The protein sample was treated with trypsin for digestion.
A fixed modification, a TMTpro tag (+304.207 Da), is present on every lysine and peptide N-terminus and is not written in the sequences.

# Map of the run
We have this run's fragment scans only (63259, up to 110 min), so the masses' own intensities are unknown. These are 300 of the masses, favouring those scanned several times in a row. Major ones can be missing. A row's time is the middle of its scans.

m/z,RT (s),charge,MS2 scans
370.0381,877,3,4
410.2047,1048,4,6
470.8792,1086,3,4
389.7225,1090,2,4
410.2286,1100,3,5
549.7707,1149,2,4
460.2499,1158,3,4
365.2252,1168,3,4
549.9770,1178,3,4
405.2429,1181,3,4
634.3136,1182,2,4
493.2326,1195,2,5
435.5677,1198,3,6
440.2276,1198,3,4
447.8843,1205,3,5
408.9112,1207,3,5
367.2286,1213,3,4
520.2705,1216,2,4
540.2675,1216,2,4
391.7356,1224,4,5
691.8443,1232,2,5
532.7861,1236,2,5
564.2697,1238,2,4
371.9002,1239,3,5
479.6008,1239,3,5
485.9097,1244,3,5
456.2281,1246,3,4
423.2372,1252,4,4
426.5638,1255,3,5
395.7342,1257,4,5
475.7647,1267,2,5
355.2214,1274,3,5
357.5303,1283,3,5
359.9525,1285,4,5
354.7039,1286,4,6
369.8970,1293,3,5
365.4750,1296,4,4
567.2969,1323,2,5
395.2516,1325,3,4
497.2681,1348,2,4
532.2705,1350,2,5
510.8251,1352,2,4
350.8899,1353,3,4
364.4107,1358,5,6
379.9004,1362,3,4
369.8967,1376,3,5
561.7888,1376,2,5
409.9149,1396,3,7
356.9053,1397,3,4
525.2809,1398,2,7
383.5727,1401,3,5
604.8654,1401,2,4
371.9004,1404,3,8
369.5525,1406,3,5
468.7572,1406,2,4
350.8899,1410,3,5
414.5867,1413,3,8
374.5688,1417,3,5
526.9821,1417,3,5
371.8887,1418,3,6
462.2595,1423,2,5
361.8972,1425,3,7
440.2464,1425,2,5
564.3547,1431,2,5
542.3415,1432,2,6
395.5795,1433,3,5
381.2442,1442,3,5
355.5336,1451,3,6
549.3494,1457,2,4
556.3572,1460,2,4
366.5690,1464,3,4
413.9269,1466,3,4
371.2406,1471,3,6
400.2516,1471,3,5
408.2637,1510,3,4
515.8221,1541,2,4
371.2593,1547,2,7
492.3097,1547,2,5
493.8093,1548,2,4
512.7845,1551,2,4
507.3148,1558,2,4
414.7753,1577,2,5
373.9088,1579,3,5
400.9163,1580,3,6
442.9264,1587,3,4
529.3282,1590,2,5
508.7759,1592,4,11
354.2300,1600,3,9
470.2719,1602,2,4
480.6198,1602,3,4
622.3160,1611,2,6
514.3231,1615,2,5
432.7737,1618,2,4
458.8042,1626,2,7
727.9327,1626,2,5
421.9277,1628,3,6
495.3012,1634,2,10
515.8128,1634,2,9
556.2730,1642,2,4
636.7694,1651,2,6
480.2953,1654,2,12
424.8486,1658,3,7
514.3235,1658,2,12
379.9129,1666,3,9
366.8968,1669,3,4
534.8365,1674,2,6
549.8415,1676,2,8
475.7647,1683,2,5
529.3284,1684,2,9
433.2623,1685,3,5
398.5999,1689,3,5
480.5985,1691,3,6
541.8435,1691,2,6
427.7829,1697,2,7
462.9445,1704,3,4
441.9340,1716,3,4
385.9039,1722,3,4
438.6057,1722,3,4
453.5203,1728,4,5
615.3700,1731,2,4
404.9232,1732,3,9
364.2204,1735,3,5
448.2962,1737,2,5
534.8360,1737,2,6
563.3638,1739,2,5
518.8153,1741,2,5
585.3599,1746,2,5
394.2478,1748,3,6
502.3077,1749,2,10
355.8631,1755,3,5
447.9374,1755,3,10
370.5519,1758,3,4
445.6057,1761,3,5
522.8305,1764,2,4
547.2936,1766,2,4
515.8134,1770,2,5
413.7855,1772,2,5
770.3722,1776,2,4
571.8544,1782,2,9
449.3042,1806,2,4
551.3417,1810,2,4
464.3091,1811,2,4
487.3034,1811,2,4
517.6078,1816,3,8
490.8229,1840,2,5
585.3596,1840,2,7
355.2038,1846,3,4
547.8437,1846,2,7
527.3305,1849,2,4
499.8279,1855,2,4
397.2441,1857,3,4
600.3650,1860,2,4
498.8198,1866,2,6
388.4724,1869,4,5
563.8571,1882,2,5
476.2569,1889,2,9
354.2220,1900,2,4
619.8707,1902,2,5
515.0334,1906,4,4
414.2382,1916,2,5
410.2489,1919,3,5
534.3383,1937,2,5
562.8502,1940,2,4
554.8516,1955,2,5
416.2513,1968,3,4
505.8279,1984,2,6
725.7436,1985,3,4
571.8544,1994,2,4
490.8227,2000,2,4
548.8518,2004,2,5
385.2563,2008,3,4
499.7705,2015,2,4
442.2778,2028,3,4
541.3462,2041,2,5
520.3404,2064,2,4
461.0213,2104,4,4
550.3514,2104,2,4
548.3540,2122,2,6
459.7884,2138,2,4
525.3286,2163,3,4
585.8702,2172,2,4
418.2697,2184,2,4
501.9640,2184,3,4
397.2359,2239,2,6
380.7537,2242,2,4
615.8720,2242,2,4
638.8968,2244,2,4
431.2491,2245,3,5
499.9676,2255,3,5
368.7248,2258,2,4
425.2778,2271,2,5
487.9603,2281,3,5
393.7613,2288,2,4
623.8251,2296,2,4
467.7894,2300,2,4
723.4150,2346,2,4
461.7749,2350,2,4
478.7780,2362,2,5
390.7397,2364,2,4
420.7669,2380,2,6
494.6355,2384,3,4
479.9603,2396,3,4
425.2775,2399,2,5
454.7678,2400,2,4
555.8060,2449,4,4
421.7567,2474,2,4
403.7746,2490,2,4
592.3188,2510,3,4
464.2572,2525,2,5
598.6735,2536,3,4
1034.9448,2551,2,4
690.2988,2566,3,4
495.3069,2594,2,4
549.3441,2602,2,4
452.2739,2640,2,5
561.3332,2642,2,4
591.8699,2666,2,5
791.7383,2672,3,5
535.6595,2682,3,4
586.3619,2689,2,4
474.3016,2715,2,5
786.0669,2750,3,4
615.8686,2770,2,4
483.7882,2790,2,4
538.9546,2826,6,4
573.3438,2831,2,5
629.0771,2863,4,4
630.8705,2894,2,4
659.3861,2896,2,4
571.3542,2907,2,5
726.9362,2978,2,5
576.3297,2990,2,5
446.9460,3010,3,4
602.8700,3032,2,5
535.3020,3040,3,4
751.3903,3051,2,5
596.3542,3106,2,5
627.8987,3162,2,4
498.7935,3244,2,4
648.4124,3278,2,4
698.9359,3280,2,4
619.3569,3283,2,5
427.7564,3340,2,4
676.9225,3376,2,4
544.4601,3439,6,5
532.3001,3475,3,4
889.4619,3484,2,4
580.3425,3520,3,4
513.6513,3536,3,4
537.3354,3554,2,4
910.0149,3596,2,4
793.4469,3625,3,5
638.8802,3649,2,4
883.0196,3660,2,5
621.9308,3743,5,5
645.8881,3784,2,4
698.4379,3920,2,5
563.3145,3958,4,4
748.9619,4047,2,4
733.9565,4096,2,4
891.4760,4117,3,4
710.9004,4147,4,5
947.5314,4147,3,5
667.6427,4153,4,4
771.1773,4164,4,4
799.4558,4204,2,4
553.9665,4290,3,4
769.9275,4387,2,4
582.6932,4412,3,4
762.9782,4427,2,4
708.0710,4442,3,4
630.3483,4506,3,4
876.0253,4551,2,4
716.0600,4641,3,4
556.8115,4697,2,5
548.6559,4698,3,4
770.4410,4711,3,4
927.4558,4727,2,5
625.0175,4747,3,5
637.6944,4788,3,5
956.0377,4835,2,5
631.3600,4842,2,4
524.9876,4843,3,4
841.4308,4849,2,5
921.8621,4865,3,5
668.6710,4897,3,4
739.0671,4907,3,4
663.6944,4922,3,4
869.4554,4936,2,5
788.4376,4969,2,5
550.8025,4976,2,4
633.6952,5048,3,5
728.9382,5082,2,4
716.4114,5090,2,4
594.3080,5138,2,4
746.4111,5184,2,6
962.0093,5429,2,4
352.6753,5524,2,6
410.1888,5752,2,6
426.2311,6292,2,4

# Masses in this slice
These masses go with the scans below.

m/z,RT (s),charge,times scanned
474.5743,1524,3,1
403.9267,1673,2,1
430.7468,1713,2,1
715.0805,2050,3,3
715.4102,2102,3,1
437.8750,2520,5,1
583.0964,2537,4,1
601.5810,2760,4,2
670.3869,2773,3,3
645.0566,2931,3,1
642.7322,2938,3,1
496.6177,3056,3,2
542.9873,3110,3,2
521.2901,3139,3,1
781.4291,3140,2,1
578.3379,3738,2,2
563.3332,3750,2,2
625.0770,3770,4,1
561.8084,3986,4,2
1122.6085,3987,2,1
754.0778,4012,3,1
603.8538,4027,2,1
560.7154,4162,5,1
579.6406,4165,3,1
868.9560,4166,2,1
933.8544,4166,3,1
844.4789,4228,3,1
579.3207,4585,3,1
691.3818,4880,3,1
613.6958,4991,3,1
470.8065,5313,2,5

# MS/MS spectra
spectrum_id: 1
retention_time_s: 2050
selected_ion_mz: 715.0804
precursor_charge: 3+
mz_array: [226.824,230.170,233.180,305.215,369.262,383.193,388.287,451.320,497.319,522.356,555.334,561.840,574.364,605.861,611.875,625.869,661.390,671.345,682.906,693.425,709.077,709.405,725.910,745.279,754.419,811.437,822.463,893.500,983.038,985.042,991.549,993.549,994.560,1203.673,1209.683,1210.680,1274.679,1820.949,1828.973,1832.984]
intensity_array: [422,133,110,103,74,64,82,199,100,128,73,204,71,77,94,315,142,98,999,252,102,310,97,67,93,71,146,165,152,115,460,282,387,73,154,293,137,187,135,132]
Labelled peaks: 451.320 [y1 +K] | 522.356 [y2 +A] | 693.425 [y4 +GN] | 822.463 [y5 +E] | 893.500 [y6 +A] | 369.262 [b1²⁺ +K] | 497.319 [b3²⁺ +QQ] | 561.840 [b4²⁺ +E] | 625.869 [b5²⁺ +Q] | 661.390 [b6²⁺ +A] | 725.910 [b7²⁺ +E] | 754.419 [b8²⁺ +G] | 811.437 [b9²⁺ +N] | 709.077 [parent-H2O³⁺] | 709.405 [parent-NH3³⁺] | 305.215 [whole tag]
Rank 1: KQQEQAEGNAK
Posterior probability: 0.99
Runners-up: none found

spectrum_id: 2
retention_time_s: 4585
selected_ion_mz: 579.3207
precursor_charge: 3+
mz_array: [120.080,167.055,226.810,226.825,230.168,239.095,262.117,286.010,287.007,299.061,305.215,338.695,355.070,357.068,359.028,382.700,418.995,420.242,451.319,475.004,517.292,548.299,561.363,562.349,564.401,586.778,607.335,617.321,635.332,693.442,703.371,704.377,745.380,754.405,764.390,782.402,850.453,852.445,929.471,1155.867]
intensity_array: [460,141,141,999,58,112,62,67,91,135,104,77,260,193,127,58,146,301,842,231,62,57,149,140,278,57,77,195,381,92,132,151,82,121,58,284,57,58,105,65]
Labelled peaks: 451.319 [y1 +K] | 564.401 [y2 +L] | 693.442 [y3 +E] | 420.242 [b1 +D] | 548.299 [b2 +Q] | 635.332 [b3 +S] | 782.402 [b4 +F] | 929.471 [b5 +F] | 617.321 [b3-H2O] | 764.390 [b4-H2O] | 607.335 [a3] | 754.405 [a4] | 262.117 [internal-FN] | 120.080 [F immonium] | 305.215 [whole tag]
Rank 1: DQSFFNELK
Posterior probability: 0.99
Runners-up: none found

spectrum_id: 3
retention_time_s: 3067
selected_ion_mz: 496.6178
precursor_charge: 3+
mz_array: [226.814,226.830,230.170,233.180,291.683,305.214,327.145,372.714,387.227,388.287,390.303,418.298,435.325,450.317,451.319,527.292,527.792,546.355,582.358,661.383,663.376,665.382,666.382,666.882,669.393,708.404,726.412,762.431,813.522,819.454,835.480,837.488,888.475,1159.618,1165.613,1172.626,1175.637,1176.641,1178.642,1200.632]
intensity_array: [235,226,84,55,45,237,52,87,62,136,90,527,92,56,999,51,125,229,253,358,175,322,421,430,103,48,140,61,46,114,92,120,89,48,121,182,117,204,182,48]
Labelled peaks: 451.319 [y1 +K] | 582.358 [y2 +M] | 291.683 [y2²⁺] | 669.393 [y3 +S] | 726.412 [y4 +G] | 418.298 [b1 +L] | 546.355 [b2 +Q] | 661.383 [b3 +D] | 762.431 [b4 +T] | 819.454 [b5 +G] | 708.404 [y4-H2O] | 888.475 [b6-H2O] | 390.303 [a1] | 305.214 [whole tag]
Rank 1: LQDTGSMK
Posterior probability: 0.99
Runners-up: none found

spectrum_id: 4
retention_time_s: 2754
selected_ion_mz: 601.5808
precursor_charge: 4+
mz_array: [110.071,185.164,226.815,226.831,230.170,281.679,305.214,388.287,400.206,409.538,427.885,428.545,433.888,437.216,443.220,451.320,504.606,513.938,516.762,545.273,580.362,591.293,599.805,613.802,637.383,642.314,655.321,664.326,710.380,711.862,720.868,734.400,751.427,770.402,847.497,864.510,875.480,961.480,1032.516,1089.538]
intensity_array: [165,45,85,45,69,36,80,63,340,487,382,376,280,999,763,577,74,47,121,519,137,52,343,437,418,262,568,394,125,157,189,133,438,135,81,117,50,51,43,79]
Labelled peaks: 451.320 [y1 +K] | 580.362 [y2 +E] | 637.383 [y3 +G] | 751.427 [y4 +N] | 864.510 [y5 +I] | 710.380 [b4] | 961.480 [b6 +HN] | 1032.516 [b7 +A] | 516.762 [b7²⁺] | 1089.538 [b8 +G] | 545.273 [b8²⁺] | 613.802 [b9²⁺ +H] | 409.538 [b9³⁺] | 664.326 [b10²⁺ +T] | 443.220 [b10³⁺] | 720.868 [b11²⁺ +L] | 770.402 [b12²⁺ +V] | 513.938 [b12³⁺] | 281.679 [y2-H2O²⁺] | 734.400 [y4-NH3] | 655.321 [b10-H2O²⁺] | 711.862 [b11-H2O²⁺] | 110.071 [H immonium] | 305.214 [whole tag]
Rank 1: YQGGHNAGHTLVINGEK
Posterior probability: 0.99
Runners-up: none found

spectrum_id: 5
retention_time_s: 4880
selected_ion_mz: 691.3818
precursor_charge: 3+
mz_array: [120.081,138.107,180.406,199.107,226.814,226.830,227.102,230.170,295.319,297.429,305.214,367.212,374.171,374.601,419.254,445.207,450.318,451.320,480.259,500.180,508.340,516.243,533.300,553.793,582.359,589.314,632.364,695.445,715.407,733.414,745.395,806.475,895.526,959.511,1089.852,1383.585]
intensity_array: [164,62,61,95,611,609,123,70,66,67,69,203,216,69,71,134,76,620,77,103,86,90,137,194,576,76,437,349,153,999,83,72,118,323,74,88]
Labelled peaks: 451.320 [y1 +K] | 582.359 [y2 +M] | 695.445 [y3 +L] | 895.526 [y5 +AE] | 419.254 [b1 +N] | 533.300 [b2 +N] | 632.364 [b3 +V] | 733.414 [b4 +T] | 959.511 [b6 +PE] | 806.475 [y4-H2O] | 715.407 [b4-H2O] | 199.107 [internal-TP] | 227.102 [internal-PE] | 374.171 [internal-PEF] | 445.207 [internal-PEFA] | 516.243 [internal-PEFAA] | 120.081 [F immonium] | 305.214 [whole tag]
Rank 1: NNVTPEFAAELMK
Posterior probability: 0.99
Runners-up: none found

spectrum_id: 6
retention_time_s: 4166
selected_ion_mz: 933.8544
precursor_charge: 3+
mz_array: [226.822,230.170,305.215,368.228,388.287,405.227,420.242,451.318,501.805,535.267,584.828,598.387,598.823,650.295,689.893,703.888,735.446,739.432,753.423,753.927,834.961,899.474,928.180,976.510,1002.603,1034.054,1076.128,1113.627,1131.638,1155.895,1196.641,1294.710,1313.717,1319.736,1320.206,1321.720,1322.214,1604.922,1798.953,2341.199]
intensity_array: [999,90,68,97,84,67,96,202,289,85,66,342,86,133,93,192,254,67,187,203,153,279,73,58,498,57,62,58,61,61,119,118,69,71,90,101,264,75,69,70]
Labelled peaks: 451.318 [y1 +K] | 598.387 [y2 +F] | 735.446 [y3 +H] | 368.228 [y3²⁺] | 1002.603 [y6 +PGL] | 501.805 [y6²⁺] | 1131.638 [y7 +E] | 1294.710 [y8 +Y] | 753.927 [y10²⁺ +LV] | 420.242 [b1 +D] | 535.267 [b2 +D] | 650.295 [b3 +D] | 1196.641 [b5 +NK] | 598.823 [b5²⁺] | 703.888 [b7²⁺ +PL] | 753.423 [b8²⁺ +V] | 834.961 [b9²⁺ +Y] | 899.474 [b10²⁺ +E] | 976.510 [b12²⁺ +PG] | 1113.627 [y7-H2O] | 928.180 [parent-NH3³⁺] | 405.227 [internal-PGLH] | 305.215 [whole tag]
Rank 1: DDDNKPLVYEPGLHFK
Posterior probability: 0.99
Runners-up: none found

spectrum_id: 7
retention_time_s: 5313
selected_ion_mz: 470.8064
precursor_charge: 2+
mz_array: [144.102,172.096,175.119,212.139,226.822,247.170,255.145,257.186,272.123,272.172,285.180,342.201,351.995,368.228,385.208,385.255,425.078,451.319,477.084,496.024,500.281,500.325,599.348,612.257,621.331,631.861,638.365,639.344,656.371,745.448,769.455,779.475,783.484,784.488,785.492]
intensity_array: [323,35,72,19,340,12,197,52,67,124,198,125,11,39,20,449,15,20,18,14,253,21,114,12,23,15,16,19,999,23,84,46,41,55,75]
Labelled peaks: -
Rank 1: unknown

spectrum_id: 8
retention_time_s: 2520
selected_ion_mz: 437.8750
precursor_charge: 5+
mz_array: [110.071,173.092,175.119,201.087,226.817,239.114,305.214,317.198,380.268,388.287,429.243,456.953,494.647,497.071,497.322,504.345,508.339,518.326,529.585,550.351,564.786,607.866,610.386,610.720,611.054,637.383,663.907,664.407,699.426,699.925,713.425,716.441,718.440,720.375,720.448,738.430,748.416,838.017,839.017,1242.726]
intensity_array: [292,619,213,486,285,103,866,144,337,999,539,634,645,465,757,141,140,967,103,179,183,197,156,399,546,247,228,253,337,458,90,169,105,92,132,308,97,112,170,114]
Labelled peaks: -
Rank 1: unassigned

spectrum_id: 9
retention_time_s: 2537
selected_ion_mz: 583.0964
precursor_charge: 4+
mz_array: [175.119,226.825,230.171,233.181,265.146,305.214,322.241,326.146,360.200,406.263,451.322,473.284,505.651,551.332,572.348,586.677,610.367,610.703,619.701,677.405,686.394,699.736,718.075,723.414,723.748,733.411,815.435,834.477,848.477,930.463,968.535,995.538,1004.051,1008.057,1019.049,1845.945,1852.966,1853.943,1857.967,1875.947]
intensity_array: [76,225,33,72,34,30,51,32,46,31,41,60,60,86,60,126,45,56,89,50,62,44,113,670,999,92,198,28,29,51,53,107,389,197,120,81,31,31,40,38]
Labelled peaks: 175.119 [y1 +R] | 360.200 [y3 +GQ] | 473.284 [y4 +I] | 572.348 [y5 +V] | 686.394 [y6 +N] | 815.435 [y7 +E] | 930.463 [y8 +D] | 406.263 [b1 +T] | 505.651 [b5³⁺] | 586.677 [b7³⁺ +EN] | 619.701 [b8³⁺ +V] | 305.214 [whole tag]
Rank 1: TKKEDENVIGQR
Posterior probability: 0.99
Runners-up: none found

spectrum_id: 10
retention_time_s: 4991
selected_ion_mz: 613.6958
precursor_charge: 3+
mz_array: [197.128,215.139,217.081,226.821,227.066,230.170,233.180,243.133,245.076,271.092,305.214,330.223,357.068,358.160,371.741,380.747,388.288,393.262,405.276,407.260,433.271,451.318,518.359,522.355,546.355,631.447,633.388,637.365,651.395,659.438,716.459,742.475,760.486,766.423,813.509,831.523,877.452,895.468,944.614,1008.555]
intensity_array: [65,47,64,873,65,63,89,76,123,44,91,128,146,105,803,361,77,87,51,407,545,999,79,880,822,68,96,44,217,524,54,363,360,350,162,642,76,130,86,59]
Labelled peaks: 451.318 [y1 +K] | 522.355 [y2 +A] | 651.395 [y3 +E] | 766.423 [y4 +D] | 895.468 [y5 +E] | 1008.555 [y6 +L] | 433.271 [b1 +Q] | 546.355 [b2 +L] | 659.438 [b3 +L] | 760.486 [b4 +T] | 831.523 [b5 +A] | 944.614 [b6 +L] | 633.388 [y3-H2O] | 877.452 [y5-H2O] | 742.475 [b4-H2O] | 813.509 [b5-H2O] | 405.276 [a1] | 518.359 [a2] | 631.447 [a3] | 197.128 [internal-LT-H2O] | 215.139 [internal-LT] | 217.081 [internal-ED-CO] | 227.066 [internal-ED-H2O] | 243.133 [internal-LE] | 245.076 [internal-ED] | 358.160 [internal-LED] | 305.214 [whole tag]
Rank 1: QLLTALEDEAK
Posterior probability: 0.99
Runners-up: none found

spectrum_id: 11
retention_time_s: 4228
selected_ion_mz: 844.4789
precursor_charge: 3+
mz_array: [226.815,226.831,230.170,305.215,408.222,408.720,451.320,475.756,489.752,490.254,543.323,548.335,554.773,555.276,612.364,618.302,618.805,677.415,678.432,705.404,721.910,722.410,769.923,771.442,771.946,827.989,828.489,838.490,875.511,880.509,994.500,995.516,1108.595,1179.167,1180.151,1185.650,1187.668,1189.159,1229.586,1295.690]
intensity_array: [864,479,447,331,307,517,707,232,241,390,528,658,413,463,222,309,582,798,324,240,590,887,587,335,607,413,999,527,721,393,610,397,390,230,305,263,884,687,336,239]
Labelled peaks: 451.320 [y1 +K] | 880.509 [y5] | 548.335 [b5²⁺] | 612.364 [b7²⁺ +GA] | 705.404 [b8²⁺ +W] | 769.923 [b9²⁺ +E] | 305.215 [whole tag]
Rank 1: SGKVDGAWELSDNLK
Posterior probability: 0.90
Runners-up: none found

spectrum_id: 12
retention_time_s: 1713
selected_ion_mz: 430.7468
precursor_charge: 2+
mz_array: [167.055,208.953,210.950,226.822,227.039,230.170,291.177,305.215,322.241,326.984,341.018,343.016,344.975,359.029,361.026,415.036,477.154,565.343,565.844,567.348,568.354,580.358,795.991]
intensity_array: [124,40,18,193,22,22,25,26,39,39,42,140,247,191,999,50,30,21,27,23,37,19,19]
Labelled peaks: -
Rank 1: no reliable match

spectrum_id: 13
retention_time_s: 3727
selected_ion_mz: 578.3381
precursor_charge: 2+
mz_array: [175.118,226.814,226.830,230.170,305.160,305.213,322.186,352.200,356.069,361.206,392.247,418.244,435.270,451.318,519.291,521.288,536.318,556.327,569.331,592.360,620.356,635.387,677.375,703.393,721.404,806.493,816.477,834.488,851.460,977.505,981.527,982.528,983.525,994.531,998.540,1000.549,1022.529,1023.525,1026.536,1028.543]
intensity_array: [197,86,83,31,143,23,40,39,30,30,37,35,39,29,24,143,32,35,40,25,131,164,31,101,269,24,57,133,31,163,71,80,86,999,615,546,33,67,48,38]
Labelled peaks: 175.118 [y1 +R] | 322.186 [y2 +F] | 435.270 [y3 +L] | 536.318 [y4 +T] | 635.387 [y5 +V] | 392.247 [b1 +S] | 521.288 [b2 +E] | 620.356 [b3 +V] | 721.404 [b4 +T] | 834.488 [b5 +L] | 305.160 [y2-NH3] | 418.244 [y3-NH3] | 519.291 [y4-NH3] | 703.393 [b4-H2O] | 816.477 [b5-H2O] | 592.360 [a3] | 806.493 [a5] | 569.331 [parent-H2O²⁺] | 305.213 [whole tag]
Rank 1: SEVTLFR
Posterior probability: 0.99
Runners-up: none found

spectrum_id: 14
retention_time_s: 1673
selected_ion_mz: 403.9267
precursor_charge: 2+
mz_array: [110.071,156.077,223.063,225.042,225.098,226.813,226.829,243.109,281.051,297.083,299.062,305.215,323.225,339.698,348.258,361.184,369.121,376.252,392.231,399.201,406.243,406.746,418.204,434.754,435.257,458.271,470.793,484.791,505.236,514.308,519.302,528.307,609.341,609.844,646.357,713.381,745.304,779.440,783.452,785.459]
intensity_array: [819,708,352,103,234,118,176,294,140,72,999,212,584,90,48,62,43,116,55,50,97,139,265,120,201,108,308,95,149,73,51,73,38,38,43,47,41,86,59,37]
Labelled peaks: -
Rank 1: no peptide assigned

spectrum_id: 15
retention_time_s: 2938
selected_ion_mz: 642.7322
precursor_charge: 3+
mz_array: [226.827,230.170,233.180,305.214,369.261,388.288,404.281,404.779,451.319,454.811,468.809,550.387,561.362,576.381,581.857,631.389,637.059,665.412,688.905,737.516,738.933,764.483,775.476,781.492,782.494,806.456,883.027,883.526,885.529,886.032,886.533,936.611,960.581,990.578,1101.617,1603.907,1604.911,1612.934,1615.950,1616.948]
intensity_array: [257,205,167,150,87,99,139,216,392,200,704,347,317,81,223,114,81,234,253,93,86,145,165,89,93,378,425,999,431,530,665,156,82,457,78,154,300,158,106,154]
Labelled peaks: 451.319 [y1 +K] | 550.387 [y2 +V] | 665.412 [y3 +D] | 764.483 [y4 +V] | 990.578 [y6 +PE] | 737.516 [b1 +K] | 369.261 [b1²⁺] | 404.779 [b2²⁺ +A] | 936.611 [b3 +Q] | 468.809 [b3²⁺] | 581.857 [b5²⁺ +PE] | 631.389 [b6²⁺ +V] | 688.905 [b7²⁺ +D] | 1101.617 [y7-NH3] | 637.059 [parent-NH3³⁺] | 305.214 [whole tag]
Rank 1: KAQPEVDVK
Posterior probability: 0.99
Runners-up: none found

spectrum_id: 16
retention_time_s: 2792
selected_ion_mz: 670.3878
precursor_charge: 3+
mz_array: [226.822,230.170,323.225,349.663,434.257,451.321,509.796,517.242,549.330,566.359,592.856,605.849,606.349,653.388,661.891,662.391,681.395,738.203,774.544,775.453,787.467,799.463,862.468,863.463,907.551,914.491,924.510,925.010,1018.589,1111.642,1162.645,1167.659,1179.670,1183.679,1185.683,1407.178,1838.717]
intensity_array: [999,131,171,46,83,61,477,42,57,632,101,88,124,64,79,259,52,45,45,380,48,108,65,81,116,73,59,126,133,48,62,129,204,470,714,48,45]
Labelled peaks: -
Rank 1: unknown

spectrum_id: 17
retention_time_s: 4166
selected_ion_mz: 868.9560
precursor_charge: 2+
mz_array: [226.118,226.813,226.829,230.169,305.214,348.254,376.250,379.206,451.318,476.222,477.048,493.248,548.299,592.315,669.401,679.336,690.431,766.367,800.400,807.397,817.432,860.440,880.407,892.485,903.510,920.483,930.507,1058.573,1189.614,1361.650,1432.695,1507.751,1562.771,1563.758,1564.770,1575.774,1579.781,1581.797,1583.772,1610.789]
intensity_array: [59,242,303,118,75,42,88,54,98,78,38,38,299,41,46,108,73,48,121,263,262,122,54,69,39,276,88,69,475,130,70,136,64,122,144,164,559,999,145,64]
Labelled peaks: 379.206 [y3 +GFR] | 493.248 [y4 +N] | 592.315 [y5 +V] | 817.432 [y7 +PQ] | 930.507 [y8 +L] | 1058.573 [y9 +Q] | 1189.614 [y10 +M] | 1361.650 [y12 +GD] | 376.250 [b1 +A] | 548.299 [b3 +GD] | 679.336 [b4 +M] | 807.397 [b5 +Q] | 920.483 [b6 +L] | 1562.771 [b12] | 476.222 [y4-NH3] | 800.400 [y7-NH3] | 348.254 [a1] | 892.485 [a6] | 860.440 [parent-NH3²⁺] | 226.118 [internal-PQ] | 305.214 [whole tag]
Rank 1: AGDMQLPQVNGFR
Posterior probability: 0.99
Runners-up: none found

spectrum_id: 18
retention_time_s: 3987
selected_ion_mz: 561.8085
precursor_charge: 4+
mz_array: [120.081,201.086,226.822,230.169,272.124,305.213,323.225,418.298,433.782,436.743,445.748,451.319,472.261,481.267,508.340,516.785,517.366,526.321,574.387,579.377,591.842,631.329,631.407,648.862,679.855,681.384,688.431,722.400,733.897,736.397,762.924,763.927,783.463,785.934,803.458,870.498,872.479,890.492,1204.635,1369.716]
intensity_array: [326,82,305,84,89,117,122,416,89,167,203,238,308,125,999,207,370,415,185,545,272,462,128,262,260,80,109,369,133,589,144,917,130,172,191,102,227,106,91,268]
Labelled peaks: 451.319 [y1 +K] | 508.340 [y2 +G] | 579.377 [y3 +A] | 783.463 [y5 +GF] | 870.498 [y6 +S] | 418.298 [b1 +I] | 517.366 [b2 +V] | 574.387 [b3 +G] | 631.407 [b4 +G] | 688.431 [b5 +G] | 803.458 [b6 +D] | 890.492 [b7 +S] | 872.479 [b7-H2O] | 272.124 [internal-AAE] | 120.081 [F immonium] | 305.213 [whole tag]
Rank 1: IVGGGDSAAAAEASGFAGK
Posterior probability: 0.99
Runners-up: none found

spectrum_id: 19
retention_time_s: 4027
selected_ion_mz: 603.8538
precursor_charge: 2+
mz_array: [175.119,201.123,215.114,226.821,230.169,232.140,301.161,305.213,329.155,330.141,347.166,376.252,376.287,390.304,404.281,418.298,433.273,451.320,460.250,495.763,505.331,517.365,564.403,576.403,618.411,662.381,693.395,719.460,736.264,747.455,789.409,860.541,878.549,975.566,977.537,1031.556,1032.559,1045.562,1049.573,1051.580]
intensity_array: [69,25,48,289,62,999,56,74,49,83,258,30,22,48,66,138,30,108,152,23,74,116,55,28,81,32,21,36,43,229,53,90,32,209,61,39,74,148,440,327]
Labelled peaks: 175.119 [y1 +R] | 232.140 [y2 +G] | 347.166 [y3 +N[Deamidated]] | 460.250 [y4 +L] | 789.409 [y7 +SLE] | 418.298 [b1 +L] | 505.331 [b2 +S] | 618.411 [b3 +L] | 747.455 [b4 +E] | 860.541 [b5 +L] | 975.566 [b6 +N[Deamidated]] | 215.114 [y2-NH3] | 329.155 [y3-H2O] | 330.141 [y3-NH3] | 390.304 [a1] | 719.460 [a4] | 201.123 [internal-SL] | 305.213 [whole tag]
Rank 1: LSLELN[Deamidated]GR
Posterior probability: 0.99
Runners-up: none found

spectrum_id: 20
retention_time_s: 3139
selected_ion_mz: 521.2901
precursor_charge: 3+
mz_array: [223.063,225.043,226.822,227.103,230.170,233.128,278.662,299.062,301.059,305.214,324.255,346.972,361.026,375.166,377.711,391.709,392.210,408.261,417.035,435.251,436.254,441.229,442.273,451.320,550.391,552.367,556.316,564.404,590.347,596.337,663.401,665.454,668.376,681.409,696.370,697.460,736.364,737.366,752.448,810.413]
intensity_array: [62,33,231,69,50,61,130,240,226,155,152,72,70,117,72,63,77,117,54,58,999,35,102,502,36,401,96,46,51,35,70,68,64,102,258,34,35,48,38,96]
Labelled peaks: 451.320 [y1 +K] | 552.367 [y2 +T] | 681.409 [y3 +E] | 752.448 [y4 +A] | 436.254 [b1 +M] | 696.370 [b3 +PY] | 810.413 [b4 +N] | 663.401 [y3-H2O] | 408.261 [a1] | 668.376 [a3] | 375.166 [internal-PYN] | 305.214 [whole tag]
Rank 1: MPYNAETK
Posterior probability: 0.99
Runners-up: none found

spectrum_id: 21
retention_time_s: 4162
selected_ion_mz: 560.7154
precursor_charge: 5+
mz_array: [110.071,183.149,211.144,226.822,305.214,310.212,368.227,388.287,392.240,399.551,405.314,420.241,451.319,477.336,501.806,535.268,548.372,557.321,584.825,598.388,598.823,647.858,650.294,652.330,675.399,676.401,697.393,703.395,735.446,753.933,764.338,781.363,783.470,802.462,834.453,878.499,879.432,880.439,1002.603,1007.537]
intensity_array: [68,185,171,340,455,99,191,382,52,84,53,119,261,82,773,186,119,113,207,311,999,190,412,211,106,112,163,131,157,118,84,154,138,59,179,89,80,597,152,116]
The same neutral mass as scan 6, at another charge and at about the same time. The peaks in common include that scan's b5²⁺, y1, y2, y3, y3²⁺, y6, y6²⁺ and y10²⁺.
Labelled peaks: 451.319 [y1 +K] | 598.388 [y2 +F] | 735.446 [y3 +H] | 368.227 [y3²⁺] | 1002.603 [y6 +PGL] | 501.806 [y6²⁺] | 647.858 [y8²⁺ +YE] | 697.393 [y9²⁺ +V] | 753.933 [y10²⁺ +L] | 802.462 [y11²⁺ +P] | 420.241 [b1 +D] | 535.268 [b2 +D] | 650.294 [b3 +D] | 764.338 [b4 +N] | 598.823 [b5²⁺ +K] | 183.149 [internal-PL-CO] | 211.144 [internal-PL] | 310.212 [internal-PLV] | 110.071 [H immonium] | 305.214 [whole tag]
Rank 1: DDDNKPLVYEPGLHFK
Posterior probability: 0.99
Runners-up: none found

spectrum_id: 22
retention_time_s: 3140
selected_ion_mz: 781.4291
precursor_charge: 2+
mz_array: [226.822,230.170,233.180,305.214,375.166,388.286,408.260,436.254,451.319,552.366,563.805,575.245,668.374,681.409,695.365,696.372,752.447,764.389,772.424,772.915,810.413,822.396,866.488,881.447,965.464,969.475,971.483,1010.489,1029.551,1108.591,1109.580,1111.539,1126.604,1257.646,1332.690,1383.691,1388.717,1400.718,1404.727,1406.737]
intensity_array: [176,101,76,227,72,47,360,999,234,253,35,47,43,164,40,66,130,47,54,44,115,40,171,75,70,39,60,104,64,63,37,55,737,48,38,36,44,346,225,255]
Same neutral mass as scan 20, in a different charge state and at about the same time. Recurring here: scan 20's b1, b3, b4, y1, y2, y3 and y4.
Labelled peaks: 451.319 [y1 +K] | 552.366 [y2 +T] | 681.409 [y3 +E] | 752.447 [y4 +A] | 866.488 [y5 +N] | 1029.551 [y6 +Y] | 1126.604 [y7 +P] | 563.805 [y7²⁺] | 436.254 [b1 +M] | 696.372 [b3 +PY] | 810.413 [b4 +N] | 881.447 [b5 +A] | 1010.489 [b6 +E] | 1111.539 [b7 +T] | 1108.591 [y7-H2O] | 1109.580 [y7-NH3] | 408.260 [a1] | 668.374 [a3] | 772.424 [parent-H2O²⁺] | 772.915 [parent-NH3²⁺] | 375.166 [internal-PYN] | 575.245 [internal-PYNAE] | 305.214 [whole tag]
Rank 1: MPYNAETK
Posterior probability: 0.99
Runners-up: none found

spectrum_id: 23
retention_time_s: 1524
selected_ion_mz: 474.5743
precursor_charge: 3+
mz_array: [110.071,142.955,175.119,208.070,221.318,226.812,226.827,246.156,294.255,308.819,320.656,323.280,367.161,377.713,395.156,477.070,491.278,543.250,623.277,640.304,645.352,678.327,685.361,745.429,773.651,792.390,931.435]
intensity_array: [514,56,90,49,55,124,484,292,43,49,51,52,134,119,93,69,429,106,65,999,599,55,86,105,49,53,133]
Labelled peaks: 175.119 [y1 +R] | 246.156 [y2 +A] | 543.250 [y5 +D[Dehydrated]AE] | 640.304 [y6 +P] | 320.656 [y6²⁺] | 931.435 [y9 +PGH] | 491.278 [b2 +GE] | 645.352 [b4 +PG] | 623.277 [y6-NH3] | 395.156 [internal-PD[Dehydrated]AE] | 110.071 [H immonium]
Rank 1: GEPGHPD[Dehydrated]AEAR
Posterior probability: 0.60
Runners-up: GEPGHPDAE[Dehydrated]AR - 0.25
The doubt is over which residue is modified.

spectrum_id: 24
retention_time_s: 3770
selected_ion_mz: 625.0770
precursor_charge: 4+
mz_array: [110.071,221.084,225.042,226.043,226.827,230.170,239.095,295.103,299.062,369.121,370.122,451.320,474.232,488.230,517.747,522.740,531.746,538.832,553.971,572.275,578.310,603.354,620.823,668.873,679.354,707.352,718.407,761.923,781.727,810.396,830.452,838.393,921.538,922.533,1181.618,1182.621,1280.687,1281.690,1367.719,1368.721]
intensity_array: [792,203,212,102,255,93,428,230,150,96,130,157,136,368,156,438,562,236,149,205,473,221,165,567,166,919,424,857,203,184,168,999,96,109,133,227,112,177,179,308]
Labelled peaks: 451.320 [y1 +K] | 538.832 [y7²⁺] | 603.354 [y8²⁺ +E] | 668.873 [y9²⁺ +M] | 718.407 [y10²⁺ +V] | 761.923 [y11²⁺ +S] | 830.452 [y12²⁺ +H] | 553.971 [y12³⁺] | 578.310 [b3 +TGD] | 707.352 [b4 +E] | 838.393 [b5 +M] | 488.230 [b6²⁺ +H] | 531.746 [b7²⁺ +S] | 522.740 [b7-H2O²⁺] | 572.275 [b8-H2O²⁺] | 679.354 [a4] | 810.396 [a5] | 620.823 [parent-NH3⁴⁺] | 110.071 [H immonium]
Rank 1: TGDEMHSVMEAGPMLRK
Posterior probability: 0.99
Runners-up: none found

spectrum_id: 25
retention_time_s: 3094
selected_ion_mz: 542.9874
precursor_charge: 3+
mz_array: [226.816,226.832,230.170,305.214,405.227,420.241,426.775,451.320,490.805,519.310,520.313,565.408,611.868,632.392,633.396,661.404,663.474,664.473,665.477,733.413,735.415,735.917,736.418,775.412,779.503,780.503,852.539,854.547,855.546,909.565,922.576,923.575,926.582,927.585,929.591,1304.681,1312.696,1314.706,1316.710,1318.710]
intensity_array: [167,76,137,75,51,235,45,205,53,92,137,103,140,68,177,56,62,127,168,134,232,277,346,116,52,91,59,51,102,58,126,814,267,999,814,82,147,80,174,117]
Labelled peaks: 405.227 [y3 +VMR] | 775.412 [y6 +QLE] | 852.539 [b2 +KN[Deamidated]] | 426.775 [b2²⁺] | 490.805 [b3²⁺ +Q] | 611.868 [b5²⁺ +LE] | 661.404 [b6²⁺ +V] | 305.214 [whole tag]
Rank 1: KN[Deamidated]QLEVMR
Posterior probability: 0.45
Runners-up: none found

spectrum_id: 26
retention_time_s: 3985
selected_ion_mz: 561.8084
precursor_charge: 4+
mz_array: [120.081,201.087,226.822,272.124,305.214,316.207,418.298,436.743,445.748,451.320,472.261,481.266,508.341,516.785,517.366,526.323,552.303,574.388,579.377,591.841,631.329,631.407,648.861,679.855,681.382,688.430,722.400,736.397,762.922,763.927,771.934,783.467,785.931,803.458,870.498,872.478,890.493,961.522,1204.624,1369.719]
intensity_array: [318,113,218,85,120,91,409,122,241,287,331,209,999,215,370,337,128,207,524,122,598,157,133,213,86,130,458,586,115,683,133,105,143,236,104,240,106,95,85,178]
Same precursor as scan 18 and at about the same time. The peaks in common include scan 18's b5, b6, b7, y1, y2, y3, y5 and y6.
Labelled peaks: 451.320 [y1 +K] | 508.341 [y2 +G] | 579.377 [y3 +A] | 783.467 [y5 +GF] | 870.498 [y6 +S] | 418.298 [b1 +I] | 517.366 [b2 +V] | 574.388 [b3 +G] | 631.407 [b4 +G] | 688.430 [b5 +G] | 803.458 [b6 +D] | 890.493 [b7 +S] | 961.522 [b8 +A] | 872.478 [b7-H2O] | 201.087 [internal-AE] | 272.124 [internal-AAE] | 120.081 [F immonium] | 305.214 [whole tag]
Rank 1: IVGGGDSAAAAEASGFAGK
Posterior probability: 0.99
Runners-up: none found

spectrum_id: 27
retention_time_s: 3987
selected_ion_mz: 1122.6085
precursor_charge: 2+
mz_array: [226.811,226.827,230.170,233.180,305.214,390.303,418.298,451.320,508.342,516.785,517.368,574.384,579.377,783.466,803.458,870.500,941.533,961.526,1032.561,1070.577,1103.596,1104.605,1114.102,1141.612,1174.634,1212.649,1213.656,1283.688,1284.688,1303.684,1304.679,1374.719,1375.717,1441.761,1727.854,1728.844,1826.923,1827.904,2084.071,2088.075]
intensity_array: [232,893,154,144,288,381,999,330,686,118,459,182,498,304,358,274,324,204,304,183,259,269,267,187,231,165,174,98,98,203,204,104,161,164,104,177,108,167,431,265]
Same neutral mass as scan 26, in a different charge state and at about the same time. Recurring here: scan 26's b3, b6, b8, y1, y2, y3, y5 and y6.
Labelled peaks: 451.320 [y1 +K] | 508.342 [y2 +G] | 579.377 [y3 +A] | 783.466 [y5 +GF] | 870.500 [y6 +S] | 941.533 [y7 +A] | 1070.577 [y8 +E] | 1141.612 [y9 +A] | 1212.649 [y10 +A] | 1283.688 [y11 +A] | 1441.761 [y13 +SA] | 1727.854 [y17] | 1826.923 [y18 +V] | 418.298 [b1 +I] | 517.368 [b2 +V] | 574.384 [b3 +G] | 803.458 [b6 +GGD] | 961.526 [b8 +SA] | 1032.561 [b9 +A] | 1103.596 [b10 +A] | 1174.634 [b11 +A] | 1303.684 [b12 +E] | 1374.719 [b13 +A] | 390.303 [a1] | 1114.102 [parent-NH3²⁺] | 305.214 [whole tag] | 1104.605 [b10 isotope] | 1213.656 [y10 isotope] | 1284.688 [y11 isotope] | 1304.679 [b12 isotope] | 1375.717 [b13 isotope] | 1728.844 [y17 isotope]
Rank 1: IVGGGDSAAAAEASGFAGK
Posterior probability: 0.99
Runners-up: none found

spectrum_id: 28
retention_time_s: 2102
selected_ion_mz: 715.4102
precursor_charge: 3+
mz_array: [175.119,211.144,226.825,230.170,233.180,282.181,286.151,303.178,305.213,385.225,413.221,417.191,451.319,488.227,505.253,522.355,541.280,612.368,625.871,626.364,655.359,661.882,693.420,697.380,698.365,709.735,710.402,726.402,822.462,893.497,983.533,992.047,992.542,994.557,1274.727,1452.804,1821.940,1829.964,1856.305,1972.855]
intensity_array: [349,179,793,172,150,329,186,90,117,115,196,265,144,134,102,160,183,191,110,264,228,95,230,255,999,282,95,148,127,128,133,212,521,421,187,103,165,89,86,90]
Labelled peaks: 451.319 [y1 +K] | 522.355 [y2 +A] | 693.420 [y4 +GN] | 822.462 [y5 +E] | 893.497 [y6 +A] | 626.364 [b5²⁺] | 661.882 [b6²⁺ +A] | 726.402 [b7²⁺ +E] | 709.735 [parent-NH3³⁺] | 305.213 [whole tag]
Rank 1: KQ[Deamidated]QEQAEGNAK
Posterior probability: 0.35
Runners-up: KQQEQ[Deamidated]AEGNAK - 0.35; KQQ[Deamidated]EQAEGNAK - 0.30
The doubt is over which residue is modified.

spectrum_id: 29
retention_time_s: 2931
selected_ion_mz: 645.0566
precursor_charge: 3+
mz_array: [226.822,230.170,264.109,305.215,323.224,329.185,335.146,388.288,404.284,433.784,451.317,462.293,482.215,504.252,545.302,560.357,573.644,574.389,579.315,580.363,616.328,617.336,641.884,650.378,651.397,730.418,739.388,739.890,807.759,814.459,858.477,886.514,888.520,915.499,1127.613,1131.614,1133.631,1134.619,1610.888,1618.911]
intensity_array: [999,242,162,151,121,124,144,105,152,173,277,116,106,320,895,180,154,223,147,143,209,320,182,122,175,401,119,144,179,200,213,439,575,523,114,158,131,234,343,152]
Labelled peaks: 451.317 [y1 +K] | 580.363 [y2 +E] | 651.397 [y3 +A] | 814.459 [y4 +Y] | 433.784 [b2²⁺ +KE] | 462.293 [b3²⁺ +G] | 560.357 [b5²⁺ +PV] | 641.884 [b6²⁺ +Y] | 305.215 [whole tag]
Rank 1: KEGPVYAEK
Posterior probability: 0.90
Runners-up: none found

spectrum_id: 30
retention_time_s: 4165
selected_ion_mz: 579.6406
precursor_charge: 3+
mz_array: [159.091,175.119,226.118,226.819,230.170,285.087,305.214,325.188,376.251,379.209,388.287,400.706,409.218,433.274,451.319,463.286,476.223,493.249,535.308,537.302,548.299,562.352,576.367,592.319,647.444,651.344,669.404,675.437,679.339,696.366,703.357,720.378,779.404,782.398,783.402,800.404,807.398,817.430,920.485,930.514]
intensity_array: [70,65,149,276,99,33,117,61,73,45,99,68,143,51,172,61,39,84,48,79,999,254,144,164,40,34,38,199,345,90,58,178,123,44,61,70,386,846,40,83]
Same neutral mass as scan 17, at another charge and at about the same time. Shared peaks include scan 17's b4, b5, b6, y3, y4, y5, y7 and y8.
Labelled peaks: 175.119 [y1 +R] | 379.209 [y3 +GF] | 493.249 [y4 +N] | 592.319 [y5 +V] | 720.378 [y6 +Q] | 817.430 [y7 +P] | 409.218 [y7²⁺] | 930.514 [y8 +L] | 376.251 [b1 +A] | 433.274 [b2 +G] | 548.299 [b3 +D] | 679.339 [b4 +M] | 807.398 [b5 +Q] | 920.485 [b6 +L] | 476.223 [y4-NH3] | 703.357 [y6-NH3] | 800.404 [y7-NH3] | 400.706 [y7-NH3²⁺] | 651.344 [a4] | 779.404 [a5] | 226.118 [internal-PQ] | 325.188 [internal-PQV] | 305.214 [whole tag]
Rank 1: AGDMQLPQVNGFR
Posterior probability: 0.99
Runners-up: none found

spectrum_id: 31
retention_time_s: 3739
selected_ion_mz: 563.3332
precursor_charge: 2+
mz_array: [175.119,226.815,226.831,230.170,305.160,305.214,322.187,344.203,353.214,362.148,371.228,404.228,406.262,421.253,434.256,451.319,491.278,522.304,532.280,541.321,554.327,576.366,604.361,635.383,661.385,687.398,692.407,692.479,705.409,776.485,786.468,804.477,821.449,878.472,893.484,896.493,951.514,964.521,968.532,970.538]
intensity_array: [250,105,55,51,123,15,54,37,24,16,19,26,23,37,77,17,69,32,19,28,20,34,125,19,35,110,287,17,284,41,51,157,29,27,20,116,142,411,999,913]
Labelled peaks: 175.119 [y1 +R] | 322.187 [y2 +F] | 421.253 [y3 +V] | 522.304 [y4 +T] | 635.383 [y5 +L] | 692.407 [y6 +G] | 434.256 [b1 +E] | 491.278 [b2 +G] | 604.361 [b3 +L] | 705.409 [b4 +T] | 804.477 [b5 +V] | 305.160 [y2-NH3] | 404.228 [y3-NH3] | 687.398 [b4-H2O] | 786.468 [b5-H2O] | 406.262 [a1] | 576.366 [a3] | 776.485 [a5] | 554.327 [parent-H2O²⁺] | 371.228 [internal-GLTV] | 305.214 [whole tag]
Rank 1: EGLTVFR
Posterior probability: 0.99
Runners-up: none found

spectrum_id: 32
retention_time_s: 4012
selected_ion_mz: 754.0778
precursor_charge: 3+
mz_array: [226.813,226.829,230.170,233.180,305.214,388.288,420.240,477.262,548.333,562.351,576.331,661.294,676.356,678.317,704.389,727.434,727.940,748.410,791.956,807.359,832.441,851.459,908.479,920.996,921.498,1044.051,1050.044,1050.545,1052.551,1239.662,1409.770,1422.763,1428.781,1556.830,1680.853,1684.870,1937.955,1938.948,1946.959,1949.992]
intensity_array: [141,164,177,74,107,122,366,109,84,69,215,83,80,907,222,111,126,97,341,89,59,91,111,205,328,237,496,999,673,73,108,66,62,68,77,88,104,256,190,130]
Labelled peaks: 678.317 [y6] | 807.359 [y7 +E] | 1239.662 [y8 +K] | 1409.770 [y10 +GL] | 1556.830 [y11 +F] | 920.996 [y14²⁺ +GVQ] | 420.240 [b1 +D] | 477.262 [b2 +G] | 576.331 [b3 +V] | 704.389 [b4 +Q] | 851.459 [b5 +F] | 908.479 [b6 +G] | 727.434 [b8²⁺ +LK] | 791.956 [b9²⁺ +E] | 661.294 [y6-NH3] | 548.333 [a3] | 748.410 [parent-NH3³⁺] | 562.351 [internal-KE] | 305.214 [whole tag] | 727.940 [b8²⁺ isotope] | 921.498 [y14²⁺ isotope]
Rank 1: DGVQFGLKEPGSFDR
Posterior probability: 0.99
Runners-up: none found

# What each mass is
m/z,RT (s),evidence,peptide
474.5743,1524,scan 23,GEPGHPD[Dehydrated]AEAR (site uncertain)
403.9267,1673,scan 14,unlabelled
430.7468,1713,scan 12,unlabelled
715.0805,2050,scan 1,KQQEQAEGNAK
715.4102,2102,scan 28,KQ[Deamidated]QEQAEGNAK (site uncertain)
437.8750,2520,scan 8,unlabelled
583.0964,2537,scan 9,TKKEDENVIGQR
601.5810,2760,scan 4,YQGGHNAGHTLVINGEK
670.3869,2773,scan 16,unlabelled
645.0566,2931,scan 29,KEGPVYAEK
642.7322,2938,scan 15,KAQPEVDVK
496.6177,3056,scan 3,LQDTGSMK
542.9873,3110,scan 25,KN[Deamidated]QLEVMR (only a guess)
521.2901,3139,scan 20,MPYNAETK
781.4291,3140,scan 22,MPYNAETK
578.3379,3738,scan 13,SEVTLFR
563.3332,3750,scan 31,EGLTVFR
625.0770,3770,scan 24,TGDEMHSVMEAGPMLRK
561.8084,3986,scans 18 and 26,IVGGGDSAAAAEASGFAGK
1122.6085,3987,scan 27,IVGGGDSAAAAEASGFAGK
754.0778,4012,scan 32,DGVQFGLKEPGSFDR
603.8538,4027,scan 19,LSLELN[Deamidated]GR
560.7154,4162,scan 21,DDDNKPLVYEPGLHFK
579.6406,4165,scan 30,AGDMQLPQVNGFR
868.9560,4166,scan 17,AGDMQLPQVNGFR
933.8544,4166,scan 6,DDDNKPLVYEPGLHFK
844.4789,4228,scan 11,SGKVDGAWELSDNLK
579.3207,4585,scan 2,DQSFFNELK
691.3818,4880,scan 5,NNVTPEFAAELMK
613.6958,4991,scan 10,QLLTALEDEAK
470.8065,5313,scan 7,unlabelled